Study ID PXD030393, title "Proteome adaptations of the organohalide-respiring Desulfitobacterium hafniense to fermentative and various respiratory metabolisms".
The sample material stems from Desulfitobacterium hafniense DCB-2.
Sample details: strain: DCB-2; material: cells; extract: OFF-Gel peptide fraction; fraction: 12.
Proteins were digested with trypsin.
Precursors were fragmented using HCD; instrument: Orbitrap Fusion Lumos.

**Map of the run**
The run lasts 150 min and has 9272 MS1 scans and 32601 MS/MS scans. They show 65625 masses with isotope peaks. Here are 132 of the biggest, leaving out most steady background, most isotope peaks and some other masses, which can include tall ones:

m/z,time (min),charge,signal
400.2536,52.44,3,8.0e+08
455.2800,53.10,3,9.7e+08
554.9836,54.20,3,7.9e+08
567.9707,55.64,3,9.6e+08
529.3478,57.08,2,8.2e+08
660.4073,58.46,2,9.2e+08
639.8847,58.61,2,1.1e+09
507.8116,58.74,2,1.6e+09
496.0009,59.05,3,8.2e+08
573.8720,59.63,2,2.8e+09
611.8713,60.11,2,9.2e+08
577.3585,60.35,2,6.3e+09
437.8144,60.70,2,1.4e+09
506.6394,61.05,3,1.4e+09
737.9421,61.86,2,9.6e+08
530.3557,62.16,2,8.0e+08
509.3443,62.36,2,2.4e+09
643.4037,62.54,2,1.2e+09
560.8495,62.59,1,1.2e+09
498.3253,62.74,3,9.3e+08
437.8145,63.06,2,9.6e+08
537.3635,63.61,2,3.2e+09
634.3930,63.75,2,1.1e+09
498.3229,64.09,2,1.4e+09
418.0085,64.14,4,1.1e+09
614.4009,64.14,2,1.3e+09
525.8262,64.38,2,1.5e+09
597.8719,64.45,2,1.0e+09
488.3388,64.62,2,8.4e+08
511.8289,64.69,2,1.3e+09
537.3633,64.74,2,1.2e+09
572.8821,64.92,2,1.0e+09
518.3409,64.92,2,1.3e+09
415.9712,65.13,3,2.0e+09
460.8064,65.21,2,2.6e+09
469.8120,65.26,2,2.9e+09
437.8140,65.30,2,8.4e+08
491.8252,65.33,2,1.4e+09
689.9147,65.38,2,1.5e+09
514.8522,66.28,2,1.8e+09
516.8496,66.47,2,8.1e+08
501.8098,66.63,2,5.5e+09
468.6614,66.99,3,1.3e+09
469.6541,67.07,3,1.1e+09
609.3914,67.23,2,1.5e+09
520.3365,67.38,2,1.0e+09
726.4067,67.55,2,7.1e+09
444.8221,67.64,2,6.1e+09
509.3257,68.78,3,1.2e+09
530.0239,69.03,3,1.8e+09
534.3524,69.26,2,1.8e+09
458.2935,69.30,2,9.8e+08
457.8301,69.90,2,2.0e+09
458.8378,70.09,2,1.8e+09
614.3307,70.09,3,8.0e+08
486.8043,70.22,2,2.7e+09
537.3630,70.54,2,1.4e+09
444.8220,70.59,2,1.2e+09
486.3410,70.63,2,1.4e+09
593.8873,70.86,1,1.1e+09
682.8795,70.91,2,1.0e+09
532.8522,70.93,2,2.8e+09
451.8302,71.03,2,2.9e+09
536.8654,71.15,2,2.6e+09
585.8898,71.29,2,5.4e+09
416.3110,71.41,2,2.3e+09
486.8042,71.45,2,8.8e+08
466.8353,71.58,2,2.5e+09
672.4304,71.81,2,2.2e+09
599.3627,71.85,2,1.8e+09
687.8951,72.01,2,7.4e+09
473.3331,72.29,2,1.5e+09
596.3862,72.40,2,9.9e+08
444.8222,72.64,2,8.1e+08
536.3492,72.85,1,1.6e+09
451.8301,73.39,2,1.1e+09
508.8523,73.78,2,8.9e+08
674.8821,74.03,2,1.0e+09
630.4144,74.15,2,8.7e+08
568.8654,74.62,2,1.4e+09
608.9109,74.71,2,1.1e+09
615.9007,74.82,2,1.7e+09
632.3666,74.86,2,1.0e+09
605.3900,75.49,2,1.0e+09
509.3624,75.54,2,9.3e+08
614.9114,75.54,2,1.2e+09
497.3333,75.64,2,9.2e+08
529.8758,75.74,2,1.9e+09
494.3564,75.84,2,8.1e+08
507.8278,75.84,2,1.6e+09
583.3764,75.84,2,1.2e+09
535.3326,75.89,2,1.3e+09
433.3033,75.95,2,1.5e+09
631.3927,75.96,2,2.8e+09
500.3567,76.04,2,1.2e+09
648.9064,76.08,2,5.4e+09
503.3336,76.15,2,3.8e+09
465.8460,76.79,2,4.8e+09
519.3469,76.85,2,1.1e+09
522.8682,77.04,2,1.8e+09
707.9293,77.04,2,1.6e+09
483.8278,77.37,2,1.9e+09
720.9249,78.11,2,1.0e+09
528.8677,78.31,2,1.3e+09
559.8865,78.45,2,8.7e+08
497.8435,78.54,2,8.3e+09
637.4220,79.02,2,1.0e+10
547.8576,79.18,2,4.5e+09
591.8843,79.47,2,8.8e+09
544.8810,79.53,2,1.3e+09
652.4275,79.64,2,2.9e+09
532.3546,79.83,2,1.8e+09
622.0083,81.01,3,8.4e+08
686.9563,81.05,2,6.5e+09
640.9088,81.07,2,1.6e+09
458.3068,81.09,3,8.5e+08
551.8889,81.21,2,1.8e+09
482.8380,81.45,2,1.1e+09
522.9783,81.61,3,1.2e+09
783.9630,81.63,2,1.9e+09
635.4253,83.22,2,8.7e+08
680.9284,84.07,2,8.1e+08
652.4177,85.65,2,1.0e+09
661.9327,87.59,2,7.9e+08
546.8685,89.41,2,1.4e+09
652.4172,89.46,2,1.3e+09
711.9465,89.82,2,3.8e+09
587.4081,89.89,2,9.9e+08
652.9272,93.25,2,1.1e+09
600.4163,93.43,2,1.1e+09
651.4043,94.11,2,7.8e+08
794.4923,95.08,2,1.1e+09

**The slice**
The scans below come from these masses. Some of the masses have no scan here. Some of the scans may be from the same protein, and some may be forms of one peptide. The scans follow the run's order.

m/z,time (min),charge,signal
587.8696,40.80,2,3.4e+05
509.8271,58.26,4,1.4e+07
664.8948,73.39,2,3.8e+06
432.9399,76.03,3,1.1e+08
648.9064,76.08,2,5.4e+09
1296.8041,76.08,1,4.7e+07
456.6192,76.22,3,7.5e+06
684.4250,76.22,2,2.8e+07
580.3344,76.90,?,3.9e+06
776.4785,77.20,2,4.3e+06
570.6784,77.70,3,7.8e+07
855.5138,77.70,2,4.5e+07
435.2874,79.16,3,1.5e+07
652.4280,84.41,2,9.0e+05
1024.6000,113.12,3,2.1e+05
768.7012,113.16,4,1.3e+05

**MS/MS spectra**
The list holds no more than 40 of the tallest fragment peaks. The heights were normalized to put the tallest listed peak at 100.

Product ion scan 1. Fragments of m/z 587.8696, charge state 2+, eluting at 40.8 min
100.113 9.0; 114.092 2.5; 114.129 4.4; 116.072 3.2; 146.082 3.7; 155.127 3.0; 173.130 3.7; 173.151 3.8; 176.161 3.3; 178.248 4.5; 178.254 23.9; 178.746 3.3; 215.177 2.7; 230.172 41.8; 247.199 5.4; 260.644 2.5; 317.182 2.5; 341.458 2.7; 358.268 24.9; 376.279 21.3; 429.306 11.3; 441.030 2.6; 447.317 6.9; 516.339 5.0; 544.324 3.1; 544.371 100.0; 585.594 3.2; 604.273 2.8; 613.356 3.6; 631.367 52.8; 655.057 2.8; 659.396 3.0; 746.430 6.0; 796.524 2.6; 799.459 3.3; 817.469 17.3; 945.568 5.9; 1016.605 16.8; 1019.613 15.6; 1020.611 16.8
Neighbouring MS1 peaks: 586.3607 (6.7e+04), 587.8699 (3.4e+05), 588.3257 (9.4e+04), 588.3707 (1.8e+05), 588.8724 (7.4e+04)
Suggested sequence: K(tmt)ASDPAK(tmt)
Confidence: favoured
Alternatives: (tmt)-KASDPAK(tmt) - outside chance
Source protein: Putative cell wall binding repeat 2-containing protein (Dhaf_4483, B8FWI6)
Peaks accounted for under the best match: 544.371 (y3) | 631.367 (b4) | 230.172 (intact tag) | 358.268 (y1-H2O) | 376.279 (y1) | 817.469 (y6) | 429.306 (b2) | 447.317 (y2) | 746.430 (y5) | 516.339 (b3) | 613.356 (b4-H2O) | 799.459 (b6) | 659.396 (y4)

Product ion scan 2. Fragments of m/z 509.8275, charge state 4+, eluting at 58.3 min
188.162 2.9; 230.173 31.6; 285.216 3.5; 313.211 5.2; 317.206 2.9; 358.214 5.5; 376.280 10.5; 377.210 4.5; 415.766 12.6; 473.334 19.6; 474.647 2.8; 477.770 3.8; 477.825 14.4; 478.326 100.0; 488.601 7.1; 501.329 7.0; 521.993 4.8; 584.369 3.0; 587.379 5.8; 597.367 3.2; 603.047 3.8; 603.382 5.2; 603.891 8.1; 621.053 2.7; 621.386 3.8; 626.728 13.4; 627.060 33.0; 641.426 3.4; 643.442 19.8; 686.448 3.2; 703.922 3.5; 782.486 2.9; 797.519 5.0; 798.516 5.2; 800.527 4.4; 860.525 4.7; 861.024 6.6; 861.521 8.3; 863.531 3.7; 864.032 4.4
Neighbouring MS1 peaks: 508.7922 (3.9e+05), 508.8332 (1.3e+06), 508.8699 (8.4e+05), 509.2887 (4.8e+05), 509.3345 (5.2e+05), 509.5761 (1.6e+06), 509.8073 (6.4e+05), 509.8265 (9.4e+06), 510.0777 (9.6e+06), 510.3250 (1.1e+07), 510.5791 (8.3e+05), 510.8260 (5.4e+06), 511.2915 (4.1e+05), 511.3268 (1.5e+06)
Suggested sequence: (tmt)-QK(tmt)DYK(tmt)VNPK(tmt)
Confidence: secure
Alternatives: none in contention
Source protein: Putative cell wall binding repeat 2-containing protein (Dhaf_4483, B8FWI6)
Peaks accounted for: 230.173 (intact tag) | 473.334 (y2) | 415.766 (b3 2+) | 376.280 (y1) | 603.891 (y6 2+) | 587.379 (y3) | 521.993 (b7 3+) | 686.448 (y4) | 782.486 (b7 2+)

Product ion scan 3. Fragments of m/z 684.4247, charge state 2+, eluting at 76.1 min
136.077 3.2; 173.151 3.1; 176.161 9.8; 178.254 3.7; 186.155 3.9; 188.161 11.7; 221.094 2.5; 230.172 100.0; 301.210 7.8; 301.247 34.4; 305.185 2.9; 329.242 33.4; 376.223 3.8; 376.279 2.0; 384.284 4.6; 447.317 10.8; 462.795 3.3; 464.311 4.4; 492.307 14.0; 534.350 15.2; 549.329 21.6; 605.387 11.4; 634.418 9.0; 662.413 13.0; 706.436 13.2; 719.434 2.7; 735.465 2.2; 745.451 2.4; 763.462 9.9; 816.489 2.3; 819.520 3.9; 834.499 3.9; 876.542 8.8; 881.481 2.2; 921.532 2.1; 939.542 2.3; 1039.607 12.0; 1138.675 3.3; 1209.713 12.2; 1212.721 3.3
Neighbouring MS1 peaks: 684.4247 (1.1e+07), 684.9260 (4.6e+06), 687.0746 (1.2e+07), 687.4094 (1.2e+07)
Suggested sequence: (tmt)-VYGLTASK(tmt)A
Confidence: secure
Alternatives: none in contention
Source protein: Putative cell wall binding repeat 2-containing protein (Dhaf_4483, B8FWI6)
Peaks accounted for: 230.172 (intact tag) | 301.247 (a1) | 329.242 (b1) | 549.329 (b3) | 534.350 (y3) | 492.307 (b2) | 706.436 (y5) | 662.413 (b4) | 1039.607 (y8) | 605.387 (y4) | 447.317 (y2) | 763.462 (b5) | 634.418 (a4) | 876.542 (y7) | 464.311 (a2) | 819.520 (y6) | 834.499 (b6) | 136.077 (imm. Y) | 221.094 (int. YG) | 745.451 (b5-H2O) | 816.489 (b6-H2O) | 735.465 (a5) | 921.532 (b7)

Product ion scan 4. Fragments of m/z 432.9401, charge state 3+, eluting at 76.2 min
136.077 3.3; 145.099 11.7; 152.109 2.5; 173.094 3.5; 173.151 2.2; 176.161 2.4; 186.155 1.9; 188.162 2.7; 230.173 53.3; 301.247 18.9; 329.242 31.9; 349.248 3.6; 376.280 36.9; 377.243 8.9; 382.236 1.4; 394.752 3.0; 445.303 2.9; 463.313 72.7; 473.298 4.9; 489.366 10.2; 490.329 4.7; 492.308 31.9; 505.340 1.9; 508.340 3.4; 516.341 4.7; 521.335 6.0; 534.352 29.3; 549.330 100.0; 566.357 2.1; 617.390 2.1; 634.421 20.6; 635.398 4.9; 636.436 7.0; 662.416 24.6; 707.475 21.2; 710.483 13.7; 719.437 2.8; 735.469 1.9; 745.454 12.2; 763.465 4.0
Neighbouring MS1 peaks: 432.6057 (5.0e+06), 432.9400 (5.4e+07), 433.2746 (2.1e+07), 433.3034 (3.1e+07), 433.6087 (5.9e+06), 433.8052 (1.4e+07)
Relative to scan 3, this peptide measures about 71.04 Da lighter. The peaks in common include scan 3's b1, b2, b3, b4 and b5. Moved by the same mass: scan 3's y2 to 376.280 (y1 here), y3 to 463.313 (y2 here), y4 to 534.352 (y3 here), y5 to 635.398 (y4 here).
Suggested sequence: (tmt)-VYGLTASK(tmt)
Confidence: secure
Alternatives: none in contention
Source protein: Putative cell wall binding repeat 2-containing protein (Dhaf_4483, B8FWI6)
Peaks accounted for: 549.330 (b3) | 463.313 (y2) | 230.173 (intact tag) | 376.280 (y1) | 329.242 (b1) | 492.308 (b2) | 534.352 (y3) | 662.416 (b4) | 634.421 (a4) | 301.247 (a1) | 745.454 (b5-H2O) | 145.099 (int. TA-CO) | 521.335 (a3) | 635.398 (y4) | 516.341 (y3-H2O) | 763.465 (b5) | 173.094 (int. TA) | 136.077 (imm. Y) | 445.303 (y2-H2O) | 617.390 (y4-H2O) | 735.469 (a5)

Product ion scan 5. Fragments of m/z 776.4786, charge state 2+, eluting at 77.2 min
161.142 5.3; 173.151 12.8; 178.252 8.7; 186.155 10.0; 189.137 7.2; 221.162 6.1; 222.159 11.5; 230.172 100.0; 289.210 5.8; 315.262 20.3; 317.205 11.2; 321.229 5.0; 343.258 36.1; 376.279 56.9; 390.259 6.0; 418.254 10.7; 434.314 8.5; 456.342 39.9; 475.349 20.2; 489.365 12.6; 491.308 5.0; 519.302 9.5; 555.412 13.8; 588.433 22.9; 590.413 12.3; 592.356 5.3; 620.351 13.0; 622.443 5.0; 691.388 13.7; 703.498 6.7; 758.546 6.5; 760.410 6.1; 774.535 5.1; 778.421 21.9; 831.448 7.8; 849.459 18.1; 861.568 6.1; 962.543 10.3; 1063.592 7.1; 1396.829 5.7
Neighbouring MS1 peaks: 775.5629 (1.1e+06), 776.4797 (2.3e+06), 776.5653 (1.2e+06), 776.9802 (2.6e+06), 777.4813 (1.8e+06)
Suggested sequence: (tmt)-STTTASALTLK(tmt)
Confidence: secure
Alternatives: none in contention
Source protein: Putative cell wall binding repeat 2-containing protein (Dhaf_4483, B8FWI6)
Peaks accounted for: 230.172 (intact tag) | 376.279 (y1) | 778.421 (b6) | 849.459 (b7) | 691.388 (b5) | 620.351 (b4) | 489.365 (y2) | 590.413 (y3) | 317.205 (b1) | 418.254 (b2) | 962.543 (b8) | 519.302 (b3) | 831.448 (b7-H2O) | 1063.592 (b9) | 703.498 (y4) | 760.410 (b6-H2O) | 861.568 (y6) | 390.259 (a2) | 289.210 (a1) | 592.356 (a4) | 774.535 (y5) | 491.308 (a3)

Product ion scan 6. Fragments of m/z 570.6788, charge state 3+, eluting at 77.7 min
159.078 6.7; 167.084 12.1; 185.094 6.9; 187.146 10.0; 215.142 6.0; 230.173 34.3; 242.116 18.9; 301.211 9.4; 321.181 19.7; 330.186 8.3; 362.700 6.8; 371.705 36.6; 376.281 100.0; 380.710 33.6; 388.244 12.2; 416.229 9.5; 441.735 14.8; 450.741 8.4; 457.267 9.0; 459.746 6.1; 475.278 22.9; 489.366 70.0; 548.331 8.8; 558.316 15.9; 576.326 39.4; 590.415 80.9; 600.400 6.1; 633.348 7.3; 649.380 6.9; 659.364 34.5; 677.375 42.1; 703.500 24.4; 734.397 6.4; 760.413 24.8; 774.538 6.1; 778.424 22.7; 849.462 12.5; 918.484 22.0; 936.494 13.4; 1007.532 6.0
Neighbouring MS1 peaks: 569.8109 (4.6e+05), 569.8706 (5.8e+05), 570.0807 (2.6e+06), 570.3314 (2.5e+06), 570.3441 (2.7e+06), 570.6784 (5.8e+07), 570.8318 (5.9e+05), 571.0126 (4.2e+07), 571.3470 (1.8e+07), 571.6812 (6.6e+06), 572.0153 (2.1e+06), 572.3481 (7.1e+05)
Against scan 5, the neutral mass is about 158.07 Da heavier. Shared peaks include scan 5's y1, y2, y3, y4 and y5. Moved by the same mass: that scan's b1 to 475.278 (b3 here), b2 to 576.326 (b4 here), b3 to 677.375 (b5 here), b4 to 778.424 (b6 here), b5 to 849.462 (b7 here).
Suggested sequence: (tmt)-ASSTTTASALTLK(tmt)
Confidence: secure
Alternatives: none in contention
Source protein: Putative cell wall binding repeat 2-containing protein (Dhaf_4483, B8FWI6)
Peaks accounted for: 376.281 (y1) | 590.415 (y3) | 489.366 (y2) | 677.375 (b5) | 576.326 (b4) | 659.364 (b5-H2O) | 230.173 (intact tag) | 760.413 (b6-H2O) | 703.500 (y4) | 475.278 (b3) | 778.424 (b6) | 918.484 (b8-H2O) | 558.316 (b4-H2O) | 936.494 (b8) | 849.462 (b7) | 388.244 (b2) | 187.146 (int. LT-CO) | 301.211 (b1) | 457.267 (b3-H2O) | 548.331 (a4) | 649.380 (a5) | 159.078 (int. AS) | 774.538 (y5) | 1007.532 (b9) | 215.142 (int. LT)

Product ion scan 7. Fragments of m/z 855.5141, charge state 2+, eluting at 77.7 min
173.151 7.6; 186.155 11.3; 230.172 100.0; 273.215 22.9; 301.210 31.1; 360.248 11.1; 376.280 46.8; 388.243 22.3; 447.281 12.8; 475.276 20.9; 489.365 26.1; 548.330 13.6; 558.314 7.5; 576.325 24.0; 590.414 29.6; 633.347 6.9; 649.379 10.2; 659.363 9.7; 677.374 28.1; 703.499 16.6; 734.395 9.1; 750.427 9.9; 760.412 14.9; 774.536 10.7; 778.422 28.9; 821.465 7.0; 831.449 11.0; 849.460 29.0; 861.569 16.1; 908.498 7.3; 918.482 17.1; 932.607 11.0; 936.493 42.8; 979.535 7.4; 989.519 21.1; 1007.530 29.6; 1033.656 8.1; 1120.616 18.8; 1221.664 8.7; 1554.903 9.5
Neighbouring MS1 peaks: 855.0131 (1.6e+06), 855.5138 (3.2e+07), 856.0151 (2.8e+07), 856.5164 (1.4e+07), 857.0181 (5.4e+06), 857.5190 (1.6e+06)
Same neutral mass as scan 6, at another charge and at about the same time. The peaks in common include that scan's b7, b8, b9, y1, y2, y3, y4 and y5.
Suggested sequence: (tmt)-ASSTTTASALTLK(tmt)
Confidence: secure
Alternatives: none in contention
Source protein: Putative cell wall binding repeat 2-containing protein (Dhaf_4483, B8FWI6)
Peaks accounted for: 230.172 (intact tag) | 376.280 (y1) | 936.493 (b8) | 301.210 (b1) | 590.414 (y3) | 1007.530 (b9) | 849.460 (b7) | 778.422 (b6) | 677.374 (b5) | 489.365 (y2) | 576.325 (b4) | 273.215 (a1) | 388.243 (b2) | 989.519 (b9-H2O) | 475.276 (b3) | 1120.616 (b10) | 918.482 (b8-H2O) | 703.499 (y4) | 861.569 (y6) | 760.412 (b6-H2O) | 548.330 (a4) | 447.281 (a3) | 360.248 (a2) | 932.607 (y7) | 831.449 (b7-H2O) | 774.536 (y5) | 649.379 (a5) | 750.427 (a6) | 659.363 (b5-H2O) | 1221.664 (b11) | 1033.656 (y8) | 558.314 (b4-H2O) | 979.535 (a9) | 908.498 (a8) | 821.465 (a7)

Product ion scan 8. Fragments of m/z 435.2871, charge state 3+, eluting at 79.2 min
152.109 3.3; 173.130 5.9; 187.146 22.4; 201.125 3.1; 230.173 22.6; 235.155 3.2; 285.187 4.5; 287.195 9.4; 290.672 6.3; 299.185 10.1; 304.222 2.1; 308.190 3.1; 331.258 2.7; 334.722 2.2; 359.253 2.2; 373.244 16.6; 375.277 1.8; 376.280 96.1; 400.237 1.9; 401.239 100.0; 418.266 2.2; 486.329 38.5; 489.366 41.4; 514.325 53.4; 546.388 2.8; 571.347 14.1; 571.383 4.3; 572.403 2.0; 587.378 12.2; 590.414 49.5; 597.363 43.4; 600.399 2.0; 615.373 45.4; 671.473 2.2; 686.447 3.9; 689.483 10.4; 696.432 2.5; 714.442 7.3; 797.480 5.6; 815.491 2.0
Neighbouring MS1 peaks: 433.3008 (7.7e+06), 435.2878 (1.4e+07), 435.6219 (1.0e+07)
Suggested sequence: (tmt)-GNLTVTIK(tmt)
Confidence: secure
Alternatives: none in contention
Source protein: Putative cell wall binding repeat 2-containing protein (Dhaf_4483, B8FWI6)
Peaks accounted for: 401.239 (b2) | 376.280 (y1) | 514.325 (b3) | 590.414 (y3) | 615.373 (b4) | 597.363 (b4-H2O) | 489.366 (y2) | 486.329 (a3) | 230.173 (intact tag) | 373.244 (a2) | 587.378 (a4) | 689.483 (y4) | 287.195 (b1) | 714.442 (b5) | 173.130 (int. TV-CO) | 797.480 (b6-H2O) | 686.447 (a5) | 201.125 (int. TV) | 696.432 (b5-H2O) | 359.253 (y1-NH3) | 671.473 (y4-H2O) | 815.491 (b6) | 572.403 (y3-H2O)

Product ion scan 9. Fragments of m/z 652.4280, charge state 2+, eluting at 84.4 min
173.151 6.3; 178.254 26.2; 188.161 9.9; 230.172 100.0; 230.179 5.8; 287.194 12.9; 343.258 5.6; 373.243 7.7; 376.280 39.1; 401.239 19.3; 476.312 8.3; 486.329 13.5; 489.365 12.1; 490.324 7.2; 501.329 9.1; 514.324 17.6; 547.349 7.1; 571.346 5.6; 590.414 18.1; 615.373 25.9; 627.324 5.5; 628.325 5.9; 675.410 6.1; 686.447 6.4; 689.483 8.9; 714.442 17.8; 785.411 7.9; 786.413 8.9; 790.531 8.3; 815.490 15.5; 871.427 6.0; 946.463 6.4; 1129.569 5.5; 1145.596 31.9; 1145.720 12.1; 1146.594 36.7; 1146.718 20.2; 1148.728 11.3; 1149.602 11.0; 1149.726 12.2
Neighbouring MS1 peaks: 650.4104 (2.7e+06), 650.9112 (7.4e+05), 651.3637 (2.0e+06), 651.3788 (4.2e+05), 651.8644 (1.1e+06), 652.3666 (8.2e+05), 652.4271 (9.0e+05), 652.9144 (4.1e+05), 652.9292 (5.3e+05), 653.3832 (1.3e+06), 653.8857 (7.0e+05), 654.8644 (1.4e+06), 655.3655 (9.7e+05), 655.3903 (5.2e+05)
Same neutral mass as scan 8, at another charge, but 5 min later. Recurring here: that scan's b3, b4, b5, b6, y1, y2, y3 and y4.
Suggested sequence: (tmt)-GNLTVTIK(tmt)
Confidence: secure
Alternatives: none in contention
Source protein: Putative cell wall binding repeat 2-containing protein (Dhaf_4483, B8FWI6)
Peaks accounted for: 230.172 (intact tag) | 376.280 (y1) | 615.373 (b4) | 401.239 (b2) | 590.414 (y3) | 714.442 (b5) | 514.324 (b3) | 815.490 (b6) | 486.329 (a3) | 287.194 (b1) | 489.365 (y2) | 689.483 (y4) | 790.531 (y5) | 373.243 (a2) | 686.447 (a5)

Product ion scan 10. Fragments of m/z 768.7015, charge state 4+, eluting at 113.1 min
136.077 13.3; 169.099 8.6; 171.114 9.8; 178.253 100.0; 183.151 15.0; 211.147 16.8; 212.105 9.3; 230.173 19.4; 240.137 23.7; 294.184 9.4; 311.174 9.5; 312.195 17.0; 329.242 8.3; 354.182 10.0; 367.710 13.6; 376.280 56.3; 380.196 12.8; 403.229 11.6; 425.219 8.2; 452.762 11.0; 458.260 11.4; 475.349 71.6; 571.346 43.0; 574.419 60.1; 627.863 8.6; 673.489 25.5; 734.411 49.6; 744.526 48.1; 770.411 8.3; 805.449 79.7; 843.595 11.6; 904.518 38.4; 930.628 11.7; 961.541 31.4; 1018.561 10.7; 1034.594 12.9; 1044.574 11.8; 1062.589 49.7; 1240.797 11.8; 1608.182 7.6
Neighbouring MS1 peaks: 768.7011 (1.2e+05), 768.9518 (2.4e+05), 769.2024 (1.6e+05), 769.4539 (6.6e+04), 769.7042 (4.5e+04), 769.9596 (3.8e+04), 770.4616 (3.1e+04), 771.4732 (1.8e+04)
Suggested sequence: (tmt)-NNLYAVGTPLTSSVANPAAASVAVVVK(tmt)
Confidence: secure
Alternatives: none in contention
Source protein: Putative cell wall binding repeat 2-containing protein (Dhaf_4483, B8FWI6)
Peaks accounted for: 805.449 (b5) | 475.349 (y2) | 574.419 (y3) | 376.280 (y1) | 1062.589 (b8) | 734.411 (b4) | 744.526 (y5) | 571.346 (b3) | 904.518 (b6) | 961.541 (b7) | 673.489 (y4) | 240.137 (int. PAA) | 230.173 (intact tag) | 312.195 (int. TPL) | 211.147 (int. PL) | 183.151 (int. PL-CO) | 136.077 (imm. Y) | 1034.594 (a8) | 1240.797 (y11) | 1044.574 (b8-H2O) | 930.628 (y7) | 843.595 (y6) | 458.260 (b2) | 354.182 (int. ANPA) | 171.114 (int. AV) | 311.174 (int. PAAA) | 294.184 (int. TPL-H2O) | 212.105 (int. NP) | 169.099 (int. PA)

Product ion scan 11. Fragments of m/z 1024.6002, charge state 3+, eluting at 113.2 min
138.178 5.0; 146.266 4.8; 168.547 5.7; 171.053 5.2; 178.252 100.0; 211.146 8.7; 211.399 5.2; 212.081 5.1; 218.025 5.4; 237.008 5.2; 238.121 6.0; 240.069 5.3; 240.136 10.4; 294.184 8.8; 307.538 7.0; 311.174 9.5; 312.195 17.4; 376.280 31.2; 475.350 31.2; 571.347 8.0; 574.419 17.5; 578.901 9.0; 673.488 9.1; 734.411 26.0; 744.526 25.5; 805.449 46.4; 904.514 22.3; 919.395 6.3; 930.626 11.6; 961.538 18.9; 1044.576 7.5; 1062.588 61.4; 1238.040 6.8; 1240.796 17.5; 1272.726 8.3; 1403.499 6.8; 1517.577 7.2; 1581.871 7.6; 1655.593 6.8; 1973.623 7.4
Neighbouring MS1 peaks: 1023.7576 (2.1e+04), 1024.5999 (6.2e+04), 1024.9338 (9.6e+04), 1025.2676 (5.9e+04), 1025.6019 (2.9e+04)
The same neutral mass as scan 10, in a different charge state and at about the same time. Recurring here: scan 10's b8, y1, y2, y3, y4, y5, y7 and y11.
Suggested sequence: (tmt)-NNLYAVGTPLTSSVANPAAASVAVVVK(tmt)
Confidence: secure
Alternatives: none in contention
Source protein: Putative cell wall binding repeat 2-containing protein (Dhaf_4483, B8FWI6)
Peaks accounted for: 1062.588 (b8) | 805.449 (b5) | 376.280 (y1) | 475.350 (y2) | 734.411 (b4) | 744.526 (y5) | 904.514 (b6) | 961.538 (b7) | 574.419 (y3) | 1240.796 (y11) | 312.195 (int. TPL) | 930.626 (y7) | 240.136 (int. PAA) | 311.174 (int. PAAA) | 673.488 (y4) | 294.184 (int. TPL-H2O) | 211.146 (int. PL) | 1272.726 (b10) | 571.347 (b3) | 1044.576 (b8-H2O)

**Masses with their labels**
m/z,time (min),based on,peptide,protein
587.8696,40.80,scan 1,K(tmt)ASDPAK(tmt) (site uncertain),Putative cell wall binding repeat 2-containing protein (B8FWI6)
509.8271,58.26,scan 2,(tmt)-QK(tmt)DYK(tmt)VNPK(tmt),Putative cell wall binding repeat 2-containing protein (B8FWI6)
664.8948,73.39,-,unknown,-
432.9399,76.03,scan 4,(tmt)-VYGLTASK(tmt),Putative cell wall binding repeat 2-containing protein (B8FWI6)
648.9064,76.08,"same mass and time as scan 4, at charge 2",(tmt)-VYGLTASK(tmt),Putative cell wall binding repeat 2-containing protein (B8FWI6)
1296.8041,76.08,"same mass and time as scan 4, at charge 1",(tmt)-VYGLTASK(tmt),Putative cell wall binding repeat 2-containing protein (B8FWI6)
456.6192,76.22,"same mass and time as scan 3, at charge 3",(tmt)-VYGLTASK(tmt)A,Putative cell wall binding repeat 2-containing protein (B8FWI6)
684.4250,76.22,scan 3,(tmt)-VYGLTASK(tmt)A,Putative cell wall binding repeat 2-containing protein (B8FWI6)
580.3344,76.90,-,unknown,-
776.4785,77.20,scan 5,(tmt)-STTTASALTLK(tmt),Putative cell wall binding repeat 2-containing protein (B8FWI6)
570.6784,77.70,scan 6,(tmt)-ASSTTTASALTLK(tmt),Putative cell wall binding repeat 2-containing protein (B8FWI6)
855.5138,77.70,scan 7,(tmt)-ASSTTTASALTLK(tmt),Putative cell wall binding repeat 2-containing protein (B8FWI6)
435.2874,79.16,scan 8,(tmt)-GNLTVTIK(tmt),Putative cell wall binding repeat 2-containing protein (B8FWI6)
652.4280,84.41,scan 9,(tmt)-GNLTVTIK(tmt),Putative cell wall binding repeat 2-containing protein (B8FWI6)
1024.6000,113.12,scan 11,(tmt)-NNLYAVGTPLTSSVANPAAASVAVVVK(tmt),Putative cell wall binding repeat 2-containing protein (B8FWI6)
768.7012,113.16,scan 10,(tmt)-NNLYAVGTPLTSSVANPAAASVAVVVK(tmt),Putative cell wall binding repeat 2-containing protein (B8FWI6)

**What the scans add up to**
- Scans 1, 2, 3, 4, 5, 6, 7, 8, 9, 10 and 11: 8 peptides of Putative cell wall binding repeat 2-containing protein (Dhaf_4483, B8FWI6). These scans cover residues 900-930, 971-977, 982-989 and 993-1019 of its 1135 residues.